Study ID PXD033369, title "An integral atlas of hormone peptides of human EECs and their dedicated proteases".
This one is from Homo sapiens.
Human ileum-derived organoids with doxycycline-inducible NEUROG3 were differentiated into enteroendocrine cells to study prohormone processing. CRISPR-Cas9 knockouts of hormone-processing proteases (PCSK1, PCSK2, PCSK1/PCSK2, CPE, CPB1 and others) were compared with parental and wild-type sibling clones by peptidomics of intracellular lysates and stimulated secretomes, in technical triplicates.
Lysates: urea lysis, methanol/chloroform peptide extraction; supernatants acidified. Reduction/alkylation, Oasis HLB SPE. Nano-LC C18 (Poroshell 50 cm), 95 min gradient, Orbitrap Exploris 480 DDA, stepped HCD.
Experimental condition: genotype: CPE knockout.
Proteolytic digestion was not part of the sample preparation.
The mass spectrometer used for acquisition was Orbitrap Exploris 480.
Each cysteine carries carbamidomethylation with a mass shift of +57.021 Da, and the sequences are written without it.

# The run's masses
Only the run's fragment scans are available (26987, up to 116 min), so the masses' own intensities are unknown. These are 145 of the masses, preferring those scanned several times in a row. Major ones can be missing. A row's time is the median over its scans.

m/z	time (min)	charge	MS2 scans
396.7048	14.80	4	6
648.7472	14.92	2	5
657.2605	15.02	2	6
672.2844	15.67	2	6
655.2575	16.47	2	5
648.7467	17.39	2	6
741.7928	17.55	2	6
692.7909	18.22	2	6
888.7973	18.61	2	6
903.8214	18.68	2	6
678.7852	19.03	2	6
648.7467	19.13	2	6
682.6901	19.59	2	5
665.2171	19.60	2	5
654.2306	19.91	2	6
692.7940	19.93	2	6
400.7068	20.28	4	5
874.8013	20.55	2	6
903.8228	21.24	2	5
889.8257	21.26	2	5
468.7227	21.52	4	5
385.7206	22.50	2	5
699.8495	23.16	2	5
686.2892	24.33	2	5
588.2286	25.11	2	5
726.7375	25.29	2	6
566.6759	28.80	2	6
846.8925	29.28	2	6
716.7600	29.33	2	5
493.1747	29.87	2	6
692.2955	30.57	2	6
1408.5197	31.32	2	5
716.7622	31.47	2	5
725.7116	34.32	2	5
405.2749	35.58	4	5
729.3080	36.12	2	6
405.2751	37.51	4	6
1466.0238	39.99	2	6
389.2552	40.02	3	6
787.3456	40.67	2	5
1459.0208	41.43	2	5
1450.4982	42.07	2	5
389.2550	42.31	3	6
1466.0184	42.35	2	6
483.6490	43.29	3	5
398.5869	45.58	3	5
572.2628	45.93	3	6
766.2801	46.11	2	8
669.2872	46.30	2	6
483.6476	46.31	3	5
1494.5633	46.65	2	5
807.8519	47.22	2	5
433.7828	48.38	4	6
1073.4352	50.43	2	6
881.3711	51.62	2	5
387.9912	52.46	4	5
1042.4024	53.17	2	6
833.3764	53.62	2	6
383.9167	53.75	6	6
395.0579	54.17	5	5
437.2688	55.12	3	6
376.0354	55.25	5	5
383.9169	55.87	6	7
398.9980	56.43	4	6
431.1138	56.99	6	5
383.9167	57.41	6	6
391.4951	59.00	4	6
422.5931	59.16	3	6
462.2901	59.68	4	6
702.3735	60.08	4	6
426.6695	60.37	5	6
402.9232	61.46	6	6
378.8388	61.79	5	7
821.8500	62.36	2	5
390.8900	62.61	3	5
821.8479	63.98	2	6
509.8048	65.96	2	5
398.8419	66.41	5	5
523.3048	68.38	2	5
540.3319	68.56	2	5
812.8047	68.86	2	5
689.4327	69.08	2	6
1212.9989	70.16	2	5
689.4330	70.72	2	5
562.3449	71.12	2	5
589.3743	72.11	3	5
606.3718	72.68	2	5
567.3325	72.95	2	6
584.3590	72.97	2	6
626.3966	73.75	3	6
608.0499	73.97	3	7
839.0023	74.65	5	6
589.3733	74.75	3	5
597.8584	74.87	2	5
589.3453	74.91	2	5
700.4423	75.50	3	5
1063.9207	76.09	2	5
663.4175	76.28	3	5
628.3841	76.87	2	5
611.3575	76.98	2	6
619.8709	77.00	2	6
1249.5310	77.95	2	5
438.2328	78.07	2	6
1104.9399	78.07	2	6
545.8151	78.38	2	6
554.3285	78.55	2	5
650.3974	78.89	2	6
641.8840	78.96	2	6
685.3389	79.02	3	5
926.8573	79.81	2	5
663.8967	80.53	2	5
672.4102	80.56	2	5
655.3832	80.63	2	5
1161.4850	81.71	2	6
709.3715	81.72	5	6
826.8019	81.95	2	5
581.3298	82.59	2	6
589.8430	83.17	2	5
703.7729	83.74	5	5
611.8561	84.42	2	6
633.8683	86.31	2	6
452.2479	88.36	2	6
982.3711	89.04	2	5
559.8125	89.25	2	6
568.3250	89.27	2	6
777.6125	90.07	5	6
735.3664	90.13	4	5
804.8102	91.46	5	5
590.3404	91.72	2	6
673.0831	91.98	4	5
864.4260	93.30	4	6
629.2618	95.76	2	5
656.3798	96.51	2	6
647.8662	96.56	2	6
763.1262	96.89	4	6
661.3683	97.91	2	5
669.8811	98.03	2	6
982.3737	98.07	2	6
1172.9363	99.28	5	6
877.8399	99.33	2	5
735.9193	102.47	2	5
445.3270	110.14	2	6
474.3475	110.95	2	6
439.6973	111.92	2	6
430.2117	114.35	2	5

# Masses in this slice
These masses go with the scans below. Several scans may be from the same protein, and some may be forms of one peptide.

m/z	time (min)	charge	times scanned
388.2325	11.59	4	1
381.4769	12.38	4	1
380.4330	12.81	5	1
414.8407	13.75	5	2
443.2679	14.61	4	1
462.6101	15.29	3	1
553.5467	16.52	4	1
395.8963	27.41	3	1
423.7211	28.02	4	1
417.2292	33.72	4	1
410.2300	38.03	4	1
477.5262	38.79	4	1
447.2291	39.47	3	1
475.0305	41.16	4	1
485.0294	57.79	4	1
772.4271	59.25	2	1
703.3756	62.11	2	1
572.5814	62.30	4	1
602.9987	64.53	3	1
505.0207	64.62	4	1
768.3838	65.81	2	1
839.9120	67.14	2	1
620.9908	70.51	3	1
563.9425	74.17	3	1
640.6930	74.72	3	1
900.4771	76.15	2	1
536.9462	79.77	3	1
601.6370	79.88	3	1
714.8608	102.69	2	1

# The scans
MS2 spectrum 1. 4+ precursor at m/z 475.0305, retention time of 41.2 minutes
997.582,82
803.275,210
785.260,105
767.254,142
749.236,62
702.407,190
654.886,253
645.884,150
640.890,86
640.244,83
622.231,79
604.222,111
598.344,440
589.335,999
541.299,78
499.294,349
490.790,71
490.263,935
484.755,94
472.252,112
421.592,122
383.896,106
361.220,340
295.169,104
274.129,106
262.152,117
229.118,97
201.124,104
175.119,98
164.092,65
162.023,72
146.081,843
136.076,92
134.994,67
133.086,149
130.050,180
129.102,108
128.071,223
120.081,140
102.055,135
Proposed sequence: TRKVPQVSTPTLVEVSR
Assignment confidence: good
Could also be: none in contention
Annotated peaks:
589.335 y5+
490.263 y4+
598.344 b11++
499.294 b9++
361.220 y3+
654.886 b12++
645.884 b12-H2O++
102.055 Imm-E
262.152 y2+
472.252 y4-H2O+
201.124 internal VE-CO
295.169 y5++
175.119 y1+
229.118 internal VE
997.582 b9+

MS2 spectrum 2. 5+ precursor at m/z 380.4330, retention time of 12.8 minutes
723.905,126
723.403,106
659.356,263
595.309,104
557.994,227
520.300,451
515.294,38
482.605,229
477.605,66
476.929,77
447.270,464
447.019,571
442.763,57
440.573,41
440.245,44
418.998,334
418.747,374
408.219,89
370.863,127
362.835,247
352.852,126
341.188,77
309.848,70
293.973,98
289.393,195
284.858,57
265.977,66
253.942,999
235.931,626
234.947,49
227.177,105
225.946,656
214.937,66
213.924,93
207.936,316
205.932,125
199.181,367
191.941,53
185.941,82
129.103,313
Proposed sequence: IIIIKKGHAKDSQRYK
Assignment confidence: good
Could also be: none in contention
Annotated peaks:
520.300 y13+++
199.181 a2+
129.103 y1-H2O+
659.356 y11++
482.605 y12+++
557.994 y14+++
723.905 y12++ 13C
723.403 y12++
227.177 b2+
595.309 y10++
341.188 y5++

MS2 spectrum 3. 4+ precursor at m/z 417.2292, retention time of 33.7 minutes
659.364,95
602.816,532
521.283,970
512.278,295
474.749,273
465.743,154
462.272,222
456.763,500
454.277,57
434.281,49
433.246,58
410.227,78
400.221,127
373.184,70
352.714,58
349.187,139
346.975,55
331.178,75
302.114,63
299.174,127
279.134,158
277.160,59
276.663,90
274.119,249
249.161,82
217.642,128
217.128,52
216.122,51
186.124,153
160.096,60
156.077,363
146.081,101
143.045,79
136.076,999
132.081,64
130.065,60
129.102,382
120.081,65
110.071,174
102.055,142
Proposed sequence: GKYLYEIARRHPY
Assignment confidence: firm
Could also be: none in contention
Annotated peaks:
136.076 Imm-Y
521.283 y8++
602.816 y9++
456.763 y7++
512.278 y8-H2O++
462.272 b4+
110.071 Imm-H
279.134 y2+
186.124 b2+
102.055 Imm-E
349.187 b3+
400.221 y6++
659.364 y10++
331.178 b3-H2O+

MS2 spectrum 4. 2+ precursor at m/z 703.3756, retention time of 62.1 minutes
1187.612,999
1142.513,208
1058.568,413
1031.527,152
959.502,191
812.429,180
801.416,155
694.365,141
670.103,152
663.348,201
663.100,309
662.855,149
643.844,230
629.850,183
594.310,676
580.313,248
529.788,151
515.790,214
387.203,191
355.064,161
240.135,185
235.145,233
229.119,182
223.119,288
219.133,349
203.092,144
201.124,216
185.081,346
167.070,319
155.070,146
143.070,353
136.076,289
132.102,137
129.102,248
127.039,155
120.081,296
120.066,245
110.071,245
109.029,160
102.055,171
Proposed sequence: [-17.0265]-QKFPKAEFVEVT
Assignment confidence: firm
Could also be: none in contention
Annotated peaks:
1187.612 b10+
594.310 y5+
1058.568 b9+
219.133 y2+
120.081 Imm-F
120.066 y1+
643.844 b11++
201.124 y2-H2O+
959.502 b8+
387.203 b3+
240.135 b2+
229.119 internal VE
812.429 b7+
102.055 y1-H2O+
529.788 b9++
694.365 parent-H2O++

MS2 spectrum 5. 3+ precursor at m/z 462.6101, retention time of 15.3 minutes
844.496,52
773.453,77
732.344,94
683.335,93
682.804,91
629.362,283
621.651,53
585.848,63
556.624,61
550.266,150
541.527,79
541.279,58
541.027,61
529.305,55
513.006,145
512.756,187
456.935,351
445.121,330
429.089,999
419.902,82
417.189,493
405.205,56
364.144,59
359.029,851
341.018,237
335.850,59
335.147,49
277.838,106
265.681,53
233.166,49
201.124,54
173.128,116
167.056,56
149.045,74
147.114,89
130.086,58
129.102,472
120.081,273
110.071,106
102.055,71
Proposed sequence: KSLAAAAGKQELAK
Assignment confidence: good
Could also be: none in contention
Annotated peaks:
129.102 y1-H2O+
456.935 parent-NH3+++
629.362 y13++
147.114 y1+
773.453 y7+
102.055 Imm-E
585.848 y12++
130.086 y1-NH3+
529.305 y11++
201.124 y2-NH3+
844.496 y8+

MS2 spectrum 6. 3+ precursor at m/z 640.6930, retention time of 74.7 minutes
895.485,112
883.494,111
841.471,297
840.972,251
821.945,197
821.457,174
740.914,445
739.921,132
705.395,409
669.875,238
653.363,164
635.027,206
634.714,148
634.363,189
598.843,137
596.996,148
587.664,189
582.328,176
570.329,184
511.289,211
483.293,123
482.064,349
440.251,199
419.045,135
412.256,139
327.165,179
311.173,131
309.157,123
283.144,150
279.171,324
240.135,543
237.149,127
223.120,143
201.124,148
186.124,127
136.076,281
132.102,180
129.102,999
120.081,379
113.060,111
Proposed sequence: [-17.0265]-QKSLAAAAGKQELAKYFL
Assignment confidence: firm
Could also be: none in contention
Annotated peaks:
240.135 b2+
740.914 y14++
705.395 y13++
120.081 Imm-F
279.171 y2+
841.471 y16++ 13C
136.076 Imm-Y
840.972 y16++
669.875 y12++
511.289 b5+
440.251 b4+
634.363 y11++
570.329 y4+
132.102 y1+
327.165 b3+
582.328 b6+
821.457 b16++
653.363 b7+
201.124 internal SL
412.256 a4+
598.843 y10++
739.921 b15++
186.124 internal GK
483.293 a5+
309.157 b3-H2O+
883.494 y7+

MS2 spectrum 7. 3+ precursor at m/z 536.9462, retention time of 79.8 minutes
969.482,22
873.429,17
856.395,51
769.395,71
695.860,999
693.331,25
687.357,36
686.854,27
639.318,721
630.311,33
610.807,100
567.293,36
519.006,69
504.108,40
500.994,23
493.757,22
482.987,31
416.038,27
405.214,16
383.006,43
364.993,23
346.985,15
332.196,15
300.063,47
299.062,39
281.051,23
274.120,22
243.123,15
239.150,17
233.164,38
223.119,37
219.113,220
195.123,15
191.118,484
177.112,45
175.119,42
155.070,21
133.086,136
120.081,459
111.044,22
Proposed sequence: AFLGSFLYEYSRR
Assignment confidence: firm
Could also be: none in contention
Annotated peaks:
695.860 y11++
639.318 y10++
191.118 a2+
120.081 Imm-F
219.113 b2+
610.807 y9++
769.395 y12++
856.395 y6-NH3+
175.119 y1+
567.293 y8++
687.357 y11-H2O++ 13C
630.311 y10-H2O++
686.854 y11-H2O++
693.331 y5-NH3+
493.757 y7++
969.482 y7-NH3+
873.429 y6+
405.214 internal FLGS
332.196 b3+

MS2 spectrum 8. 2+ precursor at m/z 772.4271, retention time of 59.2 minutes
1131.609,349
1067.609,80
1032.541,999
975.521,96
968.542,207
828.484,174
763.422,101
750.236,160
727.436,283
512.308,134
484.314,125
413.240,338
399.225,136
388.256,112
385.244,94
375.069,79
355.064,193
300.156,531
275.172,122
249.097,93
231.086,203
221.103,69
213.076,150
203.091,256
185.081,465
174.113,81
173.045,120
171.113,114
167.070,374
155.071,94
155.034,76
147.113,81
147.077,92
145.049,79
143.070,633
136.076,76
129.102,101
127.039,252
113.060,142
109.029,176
Proposed sequence: LGELVGM[+15.9949]TPEIIQK
Assignment confidence: firm
Could also be: none in contention
Annotated peaks:
1032.541 y9+
300.156 b3+
1131.609 y10+
413.240 b4+
727.436 y6+
968.542 y9-CH4SO+
828.484 y7+
399.225 internal GELV
512.308 b5+
484.314 y4-NH3+
275.172 y2+
171.113 b2+
388.256 y3+
763.422 parent-H2O++
129.102 y1-H2O+
975.521 y8+
385.244 a4+
147.113 y1+
1067.609 y10-CH4SO+

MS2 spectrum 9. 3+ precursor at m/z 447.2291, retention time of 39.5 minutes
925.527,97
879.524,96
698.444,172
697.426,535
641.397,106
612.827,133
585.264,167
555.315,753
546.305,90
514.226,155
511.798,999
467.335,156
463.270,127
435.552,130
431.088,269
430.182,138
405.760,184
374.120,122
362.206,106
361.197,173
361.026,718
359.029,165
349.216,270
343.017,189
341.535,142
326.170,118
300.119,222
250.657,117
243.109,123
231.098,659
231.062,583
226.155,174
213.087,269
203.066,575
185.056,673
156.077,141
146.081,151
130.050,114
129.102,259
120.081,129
Proposed sequence: DDSPDLPKLKPD
Assignment confidence: firm
Could also be: none in contention
Annotated peaks:
511.798 y9++
555.315 y10++
231.098 y2+
231.062 b2+
203.066 a2+
697.426 y6+
349.216 y6++
213.087 y2-H2O+
300.119 internal DSP
405.760 y7++
226.155 internal PK
467.335 internal PKLK
341.535 y9+++
612.827 y11++
463.270 y8++
326.170 internal PDL
925.527 y8+
546.305 y10-H2O++

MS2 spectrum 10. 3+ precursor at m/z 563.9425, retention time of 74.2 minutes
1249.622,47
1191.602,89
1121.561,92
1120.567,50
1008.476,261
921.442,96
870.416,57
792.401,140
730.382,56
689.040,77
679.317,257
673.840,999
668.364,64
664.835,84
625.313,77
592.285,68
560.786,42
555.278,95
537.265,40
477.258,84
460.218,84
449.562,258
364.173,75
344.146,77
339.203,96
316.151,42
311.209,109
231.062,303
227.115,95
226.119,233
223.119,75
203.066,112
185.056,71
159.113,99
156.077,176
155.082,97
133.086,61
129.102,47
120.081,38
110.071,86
Proposed sequence: DDLPGALSELSDLHAH
Assignment confidence: firm
Could also be: none in contention
Annotated peaks:
673.840 y13++
231.062 b2+
1008.476 y9+
449.562 y13+++
679.317 y6+
226.119 internal PGA
156.077 y1+
792.401 y7+
203.066 a2+
155.082 internal PG
339.203 internal LPGA
921.442 y8+
227.115 y2+
555.278 internal PGALSE
1121.561 y10+
110.071 Imm-H
664.835 y13-H2O++
477.258 y4+
625.313 y12++
344.146 b3+
364.173 y3+
592.285 y5+
730.382 y14++
1249.622 y12+
316.151 a3+

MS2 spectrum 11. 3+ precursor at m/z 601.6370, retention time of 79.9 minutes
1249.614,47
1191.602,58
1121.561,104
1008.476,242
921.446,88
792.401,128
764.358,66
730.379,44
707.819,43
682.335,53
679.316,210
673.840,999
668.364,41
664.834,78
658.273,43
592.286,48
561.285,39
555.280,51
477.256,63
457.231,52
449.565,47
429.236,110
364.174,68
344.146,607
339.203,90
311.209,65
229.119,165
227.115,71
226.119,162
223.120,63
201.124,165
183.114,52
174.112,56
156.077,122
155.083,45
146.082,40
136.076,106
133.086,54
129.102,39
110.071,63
Relative to scan 10, the neutral mass is about 113.08 Da heavier. Shared peaks include that scan's y6+, y7+, y8+, y9+, y10+, y12+, y13++ and y14++. Shifted by that mass: that scan's b2+ to 344.146 (b3+ here), b3+ to 457.231 (b4+ here).
Proposed sequence: LDDLPGALSELSDLHAH
Assignment confidence: firm
Could also be: none in contention
Annotated peaks:
673.840 y13++
344.146 b3+
1008.476 y9+
679.316 y6+
201.124 a2+
229.119 b2+
226.119 internal PGA
792.401 y7+
156.077 y1+
429.236 a4+
1121.561 y10+
339.203 internal LPGA
921.446 y8+
664.834 y13-H2O++
227.115 y2+
364.174 y3+
110.071 Imm-H
477.256 y4+
682.335 b7+
457.231 b4+
555.280 internal PGALSE
592.286 y5+
1249.614 y12+
155.083 internal PG
730.379 y14++
561.285 y10++

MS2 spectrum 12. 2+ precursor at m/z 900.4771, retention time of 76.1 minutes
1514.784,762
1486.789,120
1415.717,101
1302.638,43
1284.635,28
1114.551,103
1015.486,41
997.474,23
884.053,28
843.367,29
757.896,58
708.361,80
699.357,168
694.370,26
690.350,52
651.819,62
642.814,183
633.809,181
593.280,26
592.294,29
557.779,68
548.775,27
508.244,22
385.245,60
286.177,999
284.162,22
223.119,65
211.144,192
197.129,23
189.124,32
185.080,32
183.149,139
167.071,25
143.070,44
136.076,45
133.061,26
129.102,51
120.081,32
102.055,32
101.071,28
Proposed sequence: EEQGGSSRALVSTLVPLG
Assignment confidence: good
Could also be: none in contention
Annotated peaks:
286.177 y3+
1514.784 b15+
211.144 internal PL
642.814 b13-H2O++
699.357 b14-H2O++
183.149 internal PL-CO
1486.789 a15+
1114.551 b11+
1415.717 b14+
708.361 b14++
557.779 b11++
651.819 b13++
385.245 y4+
757.896 b15++
1302.638 b13+
1015.486 b10+
189.124 y2+
102.055 a1+
592.294 b12-H2O++
101.071 Imm-Q
548.775 b11-H2O++
197.129 internal VP
997.474 b10-H2O+
508.244 b10++

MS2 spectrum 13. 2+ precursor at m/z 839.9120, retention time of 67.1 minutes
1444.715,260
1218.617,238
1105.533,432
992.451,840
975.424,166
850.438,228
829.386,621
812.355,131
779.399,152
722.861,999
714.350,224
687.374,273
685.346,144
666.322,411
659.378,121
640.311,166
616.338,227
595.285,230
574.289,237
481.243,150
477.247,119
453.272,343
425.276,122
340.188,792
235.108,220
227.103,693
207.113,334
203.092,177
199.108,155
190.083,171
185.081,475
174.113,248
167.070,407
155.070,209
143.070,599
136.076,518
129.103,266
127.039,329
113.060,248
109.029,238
Proposed sequence: YAPELLYYANKYNG
Assignment confidence: firm
Could also be: none in contention
Annotated peaks:
722.861 y12++
992.451 y8+
340.188 internal PEL
227.103 internal PE
829.386 y7+
136.076 Imm-Y
1105.533 y9+
666.322 y6+
453.272 internal PELL
207.113 a2+
687.374 b6+
1444.715 y12+
1218.617 y10+
574.289 b5+
595.285 y5+
850.438 b7+
616.338 internal PELLY
714.350 y12-NH3++
235.108 b2+
190.083 y2+
975.424 y8-NH3+
199.108 internal PE-CO
779.399 internal PELLYY
481.243 y4+
812.355 y7-NH3+
659.378 a6+
477.247 internal YANK

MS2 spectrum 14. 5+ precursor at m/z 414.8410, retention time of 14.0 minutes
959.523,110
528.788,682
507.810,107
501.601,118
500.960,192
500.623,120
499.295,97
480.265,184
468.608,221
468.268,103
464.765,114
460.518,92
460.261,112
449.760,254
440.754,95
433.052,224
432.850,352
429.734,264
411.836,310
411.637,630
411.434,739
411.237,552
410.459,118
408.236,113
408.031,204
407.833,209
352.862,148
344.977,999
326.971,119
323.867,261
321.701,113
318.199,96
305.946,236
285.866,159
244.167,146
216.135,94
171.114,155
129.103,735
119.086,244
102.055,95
Proposed sequence: SKISRKSVQPTSEERIPK
Assignment confidence: good
Could also be: none in contention
Annotated peaks:
411.434 parent-NH3^5
129.103 y1-H2O+
528.788 y9++
411.637 parent-NH3^5 13C
411.237 parent-H2O^5
411.836 parent-NH3^5 13C2
429.734 y7++
480.265 y8++
352.862 y9+++
244.167 y2+
321.701 y5++
959.523 y8+
507.810 b9++
499.295 b9-NH3++
102.055 Imm-E
216.135 b2+

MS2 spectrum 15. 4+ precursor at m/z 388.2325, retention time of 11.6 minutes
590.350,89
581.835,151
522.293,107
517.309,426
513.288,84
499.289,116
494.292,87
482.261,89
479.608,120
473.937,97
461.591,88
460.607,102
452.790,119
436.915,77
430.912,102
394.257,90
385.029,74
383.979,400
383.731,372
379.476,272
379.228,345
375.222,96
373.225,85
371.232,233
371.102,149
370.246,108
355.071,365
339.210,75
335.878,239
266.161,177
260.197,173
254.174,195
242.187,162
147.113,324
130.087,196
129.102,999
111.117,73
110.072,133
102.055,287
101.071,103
Proposed sequence: LKHKPKATEEQLK
Assignment confidence: firm
Could also be: none in contention
Annotated peaks:
129.102 y1-H2O+
517.309 b9++
383.979 parent-NH3++++
383.731 parent-H2O++++
147.113 y1+
102.055 Imm-E
371.232 y3-NH3+
130.087 y1-NH3+
254.174 b4++
266.161 internal KH
260.197 y2+
242.187 b2+
581.835 b10++
110.072 Imm-H
479.608 y12+++
452.790 b8++
499.289 y4-H2O+
370.246 y3-H2O+
522.293 y9++
101.071 Imm-Q
430.912 b11+++
394.257 internal KHK
513.288 y9-H2O++
436.915 y11+++

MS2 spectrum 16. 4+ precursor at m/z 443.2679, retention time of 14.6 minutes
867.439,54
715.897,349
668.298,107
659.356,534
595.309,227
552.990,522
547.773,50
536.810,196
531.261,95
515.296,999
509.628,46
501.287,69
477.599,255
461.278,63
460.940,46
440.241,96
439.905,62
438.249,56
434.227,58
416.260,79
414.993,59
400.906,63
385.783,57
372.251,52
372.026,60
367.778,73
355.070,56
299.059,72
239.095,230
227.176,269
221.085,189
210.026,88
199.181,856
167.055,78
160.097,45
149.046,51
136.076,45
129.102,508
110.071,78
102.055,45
Relative to scan 2, the neutral mass is about 128.09 Da lighter. Shared peaks include scan 2's b2+. Shifted by that mass, divided by the ion's charge: scan 2's y10++ to 531.261 (y9++ here), y11++ to 595.309 (y10++ here), y12++ to 659.356 (y11++ here), y12+++ to 439.905 (y11+++ here), y13+++ to 477.599 (y12+++ here).
Proposed sequence: IIIIKKGHAKDSQRY
Assignment confidence: firm
Could also be: none in contention
Annotated peaks:
515.296 y13+++
199.181 a2+
659.356 y11++
552.990 y14+++
715.897 y12++
227.176 b2+
477.599 y12+++
595.309 y10++
668.298 y5+
440.241 y11+++ 13C
531.261 y9++
110.071 Imm-H
439.905 y11+++
414.993 y14++++
867.439 y7+
136.076 Imm-Y

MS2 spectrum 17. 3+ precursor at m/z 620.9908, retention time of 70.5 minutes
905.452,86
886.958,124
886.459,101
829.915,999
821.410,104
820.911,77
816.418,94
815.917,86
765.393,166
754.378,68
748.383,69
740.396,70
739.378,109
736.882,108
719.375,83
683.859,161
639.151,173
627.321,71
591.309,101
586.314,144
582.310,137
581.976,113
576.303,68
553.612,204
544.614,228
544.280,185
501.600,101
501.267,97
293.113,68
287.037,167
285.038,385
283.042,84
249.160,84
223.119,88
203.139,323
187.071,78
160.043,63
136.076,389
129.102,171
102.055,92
Proposed sequence: ADEKKFWGKYLYEIA
Assignment confidence: firm
Could also be: none in contention
Annotated peaks:
829.915 b13++
136.076 Imm-Y
203.139 y2+
765.393 b12++
683.859 b11++
886.958 y14-NH3++
821.410 b13-NH3++
886.459 b14++
501.267 internal DEKK
102.055 Imm-E
905.452 b7+
719.375 b6+
187.071 b2+
820.911 b13-H2O++
627.321 b10++
293.113 internal YE

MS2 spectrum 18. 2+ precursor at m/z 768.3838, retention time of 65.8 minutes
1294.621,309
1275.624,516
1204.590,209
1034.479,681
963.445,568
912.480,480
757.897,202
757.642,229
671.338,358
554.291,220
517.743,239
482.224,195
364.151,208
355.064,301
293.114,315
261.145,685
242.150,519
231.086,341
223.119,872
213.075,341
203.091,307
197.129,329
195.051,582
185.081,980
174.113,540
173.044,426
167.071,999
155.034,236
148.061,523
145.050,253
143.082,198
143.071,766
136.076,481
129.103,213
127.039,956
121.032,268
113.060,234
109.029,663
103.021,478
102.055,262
Proposed sequence: AAVPSGASTGIYEALE
Assignment confidence: good
Could also be: none in contention
Annotated peaks:
261.145 y2+
148.061 y1+
242.150 b3+
1275.624 b14+
136.076 Imm-Y
912.480 b11+
1294.621 y13+
102.055 Imm-E
554.291 b7+
1204.590 b13+
364.151 internal YEA
143.082 b2+

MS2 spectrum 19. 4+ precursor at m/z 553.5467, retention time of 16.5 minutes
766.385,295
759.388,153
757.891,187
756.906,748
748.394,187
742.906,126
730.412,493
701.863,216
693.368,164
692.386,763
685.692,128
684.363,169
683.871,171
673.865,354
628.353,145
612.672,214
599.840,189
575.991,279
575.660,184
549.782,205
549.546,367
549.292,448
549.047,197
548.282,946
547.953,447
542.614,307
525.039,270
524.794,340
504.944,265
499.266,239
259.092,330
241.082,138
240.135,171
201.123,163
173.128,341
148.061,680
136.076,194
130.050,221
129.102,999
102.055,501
Proposed sequence: DDKQPYEKKAAKLKEKYE
Assignment confidence: tentative
Could also be: none in contention
Annotated peaks:
148.061 y1+
102.055 Imm-E
549.292 parent-NH3++++
549.546 parent-NH3++++ 13C
524.794 y17++++
575.991 y14+++ 13C
130.050 y1-H2O+
701.863 b12++
549.047 parent-H2O++++
136.076 Imm-Y
575.660 y14+++
693.368 b12-NH3++

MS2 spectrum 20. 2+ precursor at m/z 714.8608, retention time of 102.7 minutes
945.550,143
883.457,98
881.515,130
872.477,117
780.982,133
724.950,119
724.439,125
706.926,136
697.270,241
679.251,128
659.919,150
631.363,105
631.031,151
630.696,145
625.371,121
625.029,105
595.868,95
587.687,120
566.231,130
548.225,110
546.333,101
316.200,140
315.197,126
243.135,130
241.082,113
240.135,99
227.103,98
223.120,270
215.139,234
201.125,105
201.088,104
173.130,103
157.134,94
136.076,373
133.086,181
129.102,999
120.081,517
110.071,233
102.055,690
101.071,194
Proposed sequence: not identified

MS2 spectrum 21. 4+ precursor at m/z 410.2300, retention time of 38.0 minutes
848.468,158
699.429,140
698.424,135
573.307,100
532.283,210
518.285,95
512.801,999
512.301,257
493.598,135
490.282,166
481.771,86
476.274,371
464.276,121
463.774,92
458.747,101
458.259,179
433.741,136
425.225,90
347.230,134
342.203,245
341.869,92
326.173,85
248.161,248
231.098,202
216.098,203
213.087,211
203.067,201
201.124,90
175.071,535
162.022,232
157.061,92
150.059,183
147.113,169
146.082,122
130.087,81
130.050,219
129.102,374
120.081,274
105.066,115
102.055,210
Proposed sequence: SQKFPKAEFVEVTK
Assignment confidence: firm
Could also be: none in contention
Annotated peaks:
129.102 y1-H2O+
476.274 y4+
120.081 Imm-F
248.161 y2+
102.055 Imm-E
532.283 b9++
216.098 b2+
458.259 y4-H2O+
147.113 y1+
347.230 y3+
458.747 b8++
573.307 b10-NH3++
130.087 y1-NH3+

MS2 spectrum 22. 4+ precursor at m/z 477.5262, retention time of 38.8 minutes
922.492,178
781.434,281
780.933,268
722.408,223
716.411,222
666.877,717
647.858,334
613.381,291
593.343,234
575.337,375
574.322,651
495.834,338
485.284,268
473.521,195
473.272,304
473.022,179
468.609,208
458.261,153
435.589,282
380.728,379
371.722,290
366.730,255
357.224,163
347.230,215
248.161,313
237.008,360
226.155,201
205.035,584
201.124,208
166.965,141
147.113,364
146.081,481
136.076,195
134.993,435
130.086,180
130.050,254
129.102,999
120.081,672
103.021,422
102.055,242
Relative to scan 21, the neutral mass is about 269.18 Da heavier. Shared peaks include scan 21's y1+, y2+ and y3+. Shifted by that mass, divided by the ion's charge: scan 21's b2+ to 485.284 (b4+ here), b8++ to 593.343 (b10++ here), b9++ to 666.877 (b11++ here).
Proposed sequence: RLSQKFPKAEFVEVTK
Assignment confidence: firm
Could also be: none in contention
Annotated peaks:
129.102 y1-H2O+
666.877 b11++
120.081 Imm-F
574.322 y10++
380.728 b6++
575.337 y5+
147.113 y1+
647.858 y11++
248.161 y2+
473.272 parent-NH3++++
613.381 b5+
371.722 b6-H2O++
781.434 b13++ 13C
485.284 b4+
780.933 b13++
102.055 Imm-E
593.343 b10++
722.408 y6+
716.411 b12++
347.230 y3+
201.124 internal LS
226.155 internal PK
473.521 parent-NH3++++ 13C
130.086 y1-NH3+
473.022 parent-H2O++++
922.492 y8+
357.224 b3+
458.261 y4-H2O+

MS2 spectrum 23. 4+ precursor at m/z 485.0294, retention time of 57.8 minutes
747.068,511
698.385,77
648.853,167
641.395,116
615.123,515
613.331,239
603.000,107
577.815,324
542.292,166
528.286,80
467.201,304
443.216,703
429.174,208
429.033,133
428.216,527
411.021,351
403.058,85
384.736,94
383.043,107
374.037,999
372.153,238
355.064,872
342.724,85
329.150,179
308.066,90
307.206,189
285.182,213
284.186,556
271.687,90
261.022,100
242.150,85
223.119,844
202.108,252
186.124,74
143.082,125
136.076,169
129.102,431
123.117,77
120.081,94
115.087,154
Proposed sequence: LQKSLAAAAGKQELAKYF
Assignment confidence: good
Could also be: none in contention
Annotated peaks:
577.815 y10++
613.331 y11++
329.150 y2+
136.076 Imm-Y
648.853 y12++
542.292 y9++
641.395 b6+
120.081 Imm-F
242.150 b2+
528.286 y4+

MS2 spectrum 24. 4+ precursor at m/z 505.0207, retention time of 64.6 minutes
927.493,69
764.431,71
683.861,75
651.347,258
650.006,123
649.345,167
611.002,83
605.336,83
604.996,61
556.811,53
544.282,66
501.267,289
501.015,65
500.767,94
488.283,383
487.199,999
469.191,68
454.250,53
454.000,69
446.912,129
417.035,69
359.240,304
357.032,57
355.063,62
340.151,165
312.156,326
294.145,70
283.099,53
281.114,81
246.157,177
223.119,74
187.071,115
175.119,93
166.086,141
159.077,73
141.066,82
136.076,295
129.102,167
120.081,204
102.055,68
Relative to scan 17, the neutral mass is about 156.10 Da heavier. The peaks in common include that scan's b2+ and b11++. Shifted by that mass: that scan's y2+ to 359.240 (y3+ here).
Proposed sequence: ADEKKFWGKYLYEIAR
Assignment confidence: firm
Could also be: none in contention
Annotated peaks:
488.283 y4+
359.240 y3+
136.076 Imm-Y
501.267 internal DEKK
651.347 y5+
120.081 Imm-F
246.157 y2+
649.345 y15+++
187.071 b2+
500.767 parent-NH3++++
175.119 y1+
611.002 y14+++
683.861 b11++
159.077 a2+
764.431 y6+
927.493 y7+
102.055 Imm-E
501.015 parent-NH3++++ 13C
556.811 y9++

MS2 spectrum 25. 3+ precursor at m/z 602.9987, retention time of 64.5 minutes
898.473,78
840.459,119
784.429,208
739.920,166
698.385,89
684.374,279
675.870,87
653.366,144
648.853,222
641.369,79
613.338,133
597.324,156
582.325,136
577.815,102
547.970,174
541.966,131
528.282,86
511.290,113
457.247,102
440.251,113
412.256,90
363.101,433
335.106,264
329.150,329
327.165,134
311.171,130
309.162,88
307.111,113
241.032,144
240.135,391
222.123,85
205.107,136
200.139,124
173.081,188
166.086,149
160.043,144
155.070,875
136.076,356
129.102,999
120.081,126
Relative to scan 6, the neutral mass is about 113.08 Da lighter. Shared peaks include that scan's b2+, b3+, b4+, b5+, b6+, b7+ and b15++. Shifted by that mass, divided by the ion's charge: scan 6's y2+ to 166.086 (y1+ here), y4+ to 457.247 (y3+ here), y11++ to 577.815 (y10++ here), y12++ to 613.338 (y11++ here), y13++ to 648.853 (y12++ here).
Proposed sequence: [-17.0265]-QKSLAAAAGKQELAKYF
Assignment confidence: firm
Could also be: none in contention
Annotated peaks:
240.135 b2+
136.076 Imm-Y
329.150 y2+
684.374 y13++
648.853 y12++
784.429 y15++
739.920 b15++
597.324 parent-NH3+++
166.086 y1+
653.366 b7+
582.325 b6+
327.165 b3+
613.338 y11++
120.081 Imm-F
200.139 internal AK
440.251 b4+
511.290 b5+
577.815 y10++
457.247 y3+
412.256 a4+
309.162 b3-H2O+
675.870 b14++
528.282 y4+
222.123 b2-H2O+
641.369 y5+
898.473 y7+

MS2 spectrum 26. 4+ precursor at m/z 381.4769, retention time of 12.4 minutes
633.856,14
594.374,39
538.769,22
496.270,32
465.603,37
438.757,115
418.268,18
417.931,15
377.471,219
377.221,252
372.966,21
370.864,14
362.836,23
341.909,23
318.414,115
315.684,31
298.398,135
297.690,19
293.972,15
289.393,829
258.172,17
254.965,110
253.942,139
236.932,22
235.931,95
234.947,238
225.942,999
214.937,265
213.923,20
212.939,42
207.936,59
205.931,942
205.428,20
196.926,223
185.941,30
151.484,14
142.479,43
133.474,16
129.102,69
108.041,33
Proposed sequence: KKFKDPNAPKRPP
Assignment confidence: good
Could also be: none in contention
Annotated peaks:
377.221 parent-NH3++++
377.471 parent-NH3++++ 13C
438.757 y8++
129.102 b2++
594.374 y5+
465.603 y12+++
496.270 y9++
315.684 b5-NH3++
297.690 y5++
258.172 b4-NH3++
633.856 y11++

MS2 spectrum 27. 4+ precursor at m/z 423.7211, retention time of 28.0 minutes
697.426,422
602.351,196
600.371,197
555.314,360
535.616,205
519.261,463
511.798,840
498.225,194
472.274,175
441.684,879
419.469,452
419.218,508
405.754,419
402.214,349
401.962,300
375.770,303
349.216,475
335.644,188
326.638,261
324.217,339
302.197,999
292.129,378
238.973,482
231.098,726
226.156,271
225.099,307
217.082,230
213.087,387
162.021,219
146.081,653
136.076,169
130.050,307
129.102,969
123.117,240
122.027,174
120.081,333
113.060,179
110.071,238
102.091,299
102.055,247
Compared with scan 9, this peptide measures about 352.19 Da heavier. The peaks in common include that scan's y2+, y6+, y6++, y7++, y9++ and y10++.
Proposed sequence: SHKDDSPDLPKLKPD
Assignment confidence: firm
Could also be: none in contention
Annotated peaks:
441.684 b8++
511.798 y9++
231.098 y2+
419.218 parent-H2O++++
349.216 y6++
419.469 parent-NH3++++
697.426 y6+
405.754 y7++
213.087 y2-H2O+
292.129 b5++
555.314 y10++
402.214 y14++++ 13C
225.099 b2+
401.962 y14++++
226.156 internal PK
326.638 b6-H2O++
110.071 Imm-H
535.616 y14+++
600.371 y5+
498.225 b9++
335.644 b6++
472.274 y4+

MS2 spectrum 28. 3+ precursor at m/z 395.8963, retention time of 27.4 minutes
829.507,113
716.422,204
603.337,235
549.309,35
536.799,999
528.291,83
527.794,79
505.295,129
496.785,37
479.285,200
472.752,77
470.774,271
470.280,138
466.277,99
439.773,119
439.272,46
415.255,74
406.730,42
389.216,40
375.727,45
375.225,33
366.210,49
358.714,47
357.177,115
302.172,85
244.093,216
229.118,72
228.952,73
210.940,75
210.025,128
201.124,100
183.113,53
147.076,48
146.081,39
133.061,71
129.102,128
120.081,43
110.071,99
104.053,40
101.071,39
Proposed sequence: unidentified

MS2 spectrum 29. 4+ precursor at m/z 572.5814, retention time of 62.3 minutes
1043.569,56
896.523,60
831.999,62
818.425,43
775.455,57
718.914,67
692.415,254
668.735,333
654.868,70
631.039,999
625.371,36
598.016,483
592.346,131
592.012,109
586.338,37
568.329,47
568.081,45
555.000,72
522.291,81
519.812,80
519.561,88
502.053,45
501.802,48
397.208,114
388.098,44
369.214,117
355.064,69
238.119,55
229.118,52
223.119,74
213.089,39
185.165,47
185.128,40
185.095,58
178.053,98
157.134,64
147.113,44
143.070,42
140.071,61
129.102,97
Proposed sequence: [-17.0265]-QTALVELLKHKPKATEEQLK
Assignment confidence: firm
Could also be: none in contention
Annotated peaks:
631.039 y16+++
598.016 y15+++
668.735 y17+++
692.415 y18+++
369.214 a4+
397.208 b4+
129.102 y1-H2O+
519.561 y18++++
522.291 y9++
519.812 y18++++ 13C
555.000 y14+++
654.868 y11++
718.914 y12++
157.134 internal AL-CO
831.999 y14++
896.523 y15++
185.095 a2+
775.455 y13++
1043.569 y9+
229.118 internal VE
501.802 y17++++
568.329 parent-NH3++++
568.081 parent-H2O++++
502.053 y17++++ 13C
147.113 y1+
818.425 y7+
185.128 internal AL
213.089 b2+
586.338 y10++

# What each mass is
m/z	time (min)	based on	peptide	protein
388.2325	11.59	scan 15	LKHKPKATEEQLK	ALB of Bos taurus, a contaminant
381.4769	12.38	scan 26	KKFKDPNAPKRPP	HMGB1 (or a close relative)
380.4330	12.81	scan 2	IIIIKKGHAKDSQRYK	IGFBP3
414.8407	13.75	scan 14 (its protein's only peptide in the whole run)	SKISRKSVQPTSEERIPK	SEPTIN9 (rests on one peptide)
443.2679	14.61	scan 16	IIIIKKGHAKDSQRY	IGFBP3
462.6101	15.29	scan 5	KSLAAAAGKQELAK	SST
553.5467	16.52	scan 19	DDKQPYEKKAAKLKEKYE (uncertain)	HMGB1, if the peptide is right
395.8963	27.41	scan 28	unknown	-
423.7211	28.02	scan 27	SHKDDSPDLPKLKPD	ALB of Bos taurus, a contaminant
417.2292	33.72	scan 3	GKYLYEIARRHPY	ALB of Bos taurus, a contaminant
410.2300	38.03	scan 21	SQKFPKAEFVEVTK	ALB of Bos taurus, a contaminant
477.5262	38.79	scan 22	RLSQKFPKAEFVEVTK	ALB of Bos taurus, a contaminant
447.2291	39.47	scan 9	DDSPDLPKLKPD	ALB of Bos taurus, a contaminant
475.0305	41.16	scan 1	TRKVPQVSTPTLVEVSR	ALB of Bos taurus, a contaminant
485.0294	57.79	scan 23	LQKSLAAAAGKQELAKYF	SST
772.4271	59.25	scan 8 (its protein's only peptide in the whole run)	LGELVGM[+15.9949]TPEIIQK	PRPF19 (rests on one peptide)
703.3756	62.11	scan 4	[-17.0265]-QKFPKAEFVEVT	ALB of Bos taurus, a contaminant
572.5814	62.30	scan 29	[-17.0265]-QTALVELLKHKPKATEEQLK	ALB of Bos taurus, a contaminant
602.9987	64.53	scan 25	[-17.0265]-QKSLAAAAGKQELAKYF	SST
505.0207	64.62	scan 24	ADEKKFWGKYLYEIAR	ALB of Bos taurus, a contaminant
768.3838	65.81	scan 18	AAVPSGASTGIYEALE	ENO1 (or a close relative)
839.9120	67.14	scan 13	YAPELLYYANKYNG	ALB of Bos taurus, a contaminant
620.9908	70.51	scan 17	ADEKKFWGKYLYEIA	ALB of Bos taurus, a contaminant
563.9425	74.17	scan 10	DDLPGALSELSDLHAH	HBA of Bos taurus (or a close relative), a contaminant
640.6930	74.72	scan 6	[-17.0265]-QKSLAAAAGKQELAKYFL	SST
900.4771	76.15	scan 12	EEQGGSSRALVSTLVPLG	PIGR
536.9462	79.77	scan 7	AFLGSFLYEYSRR	ALB of Bos taurus, a contaminant
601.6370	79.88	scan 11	LDDLPGALSELSDLHAH	HBA of Bos taurus (or a close relative), a contaminant
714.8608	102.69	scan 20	unknown	-

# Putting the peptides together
- Scans 1, 3, 4, 7, 9, 13, 15, 17, 21, 22, 24, 27 and 29: 13 peptides of Albumin (ALB, P02769, Bos taurus), a common contaminant. These scans cover residues 128-142, 152-171, 173-186, 241-256, 348-360, 435-451 and 549-568 of its 607 residues.
- Scans 2 and 16: 2 peptides of Insulin-like growth factor-binding protein 3 (IGFBP3, P17936). These scans cover residues 172-187 of its 291 residues.
- Scans 5, 6, 23 and 25: 4 peptides of Somatostatin (SST, P61278). These scans cover residues 35-53 of its 116 residues.
- Scans 10 and 11: 2 peptides of Hemoglobin subunit alpha (HBA, P01966, Bos taurus), a common contaminant. These scans cover residues 74-90 of its 142 residues.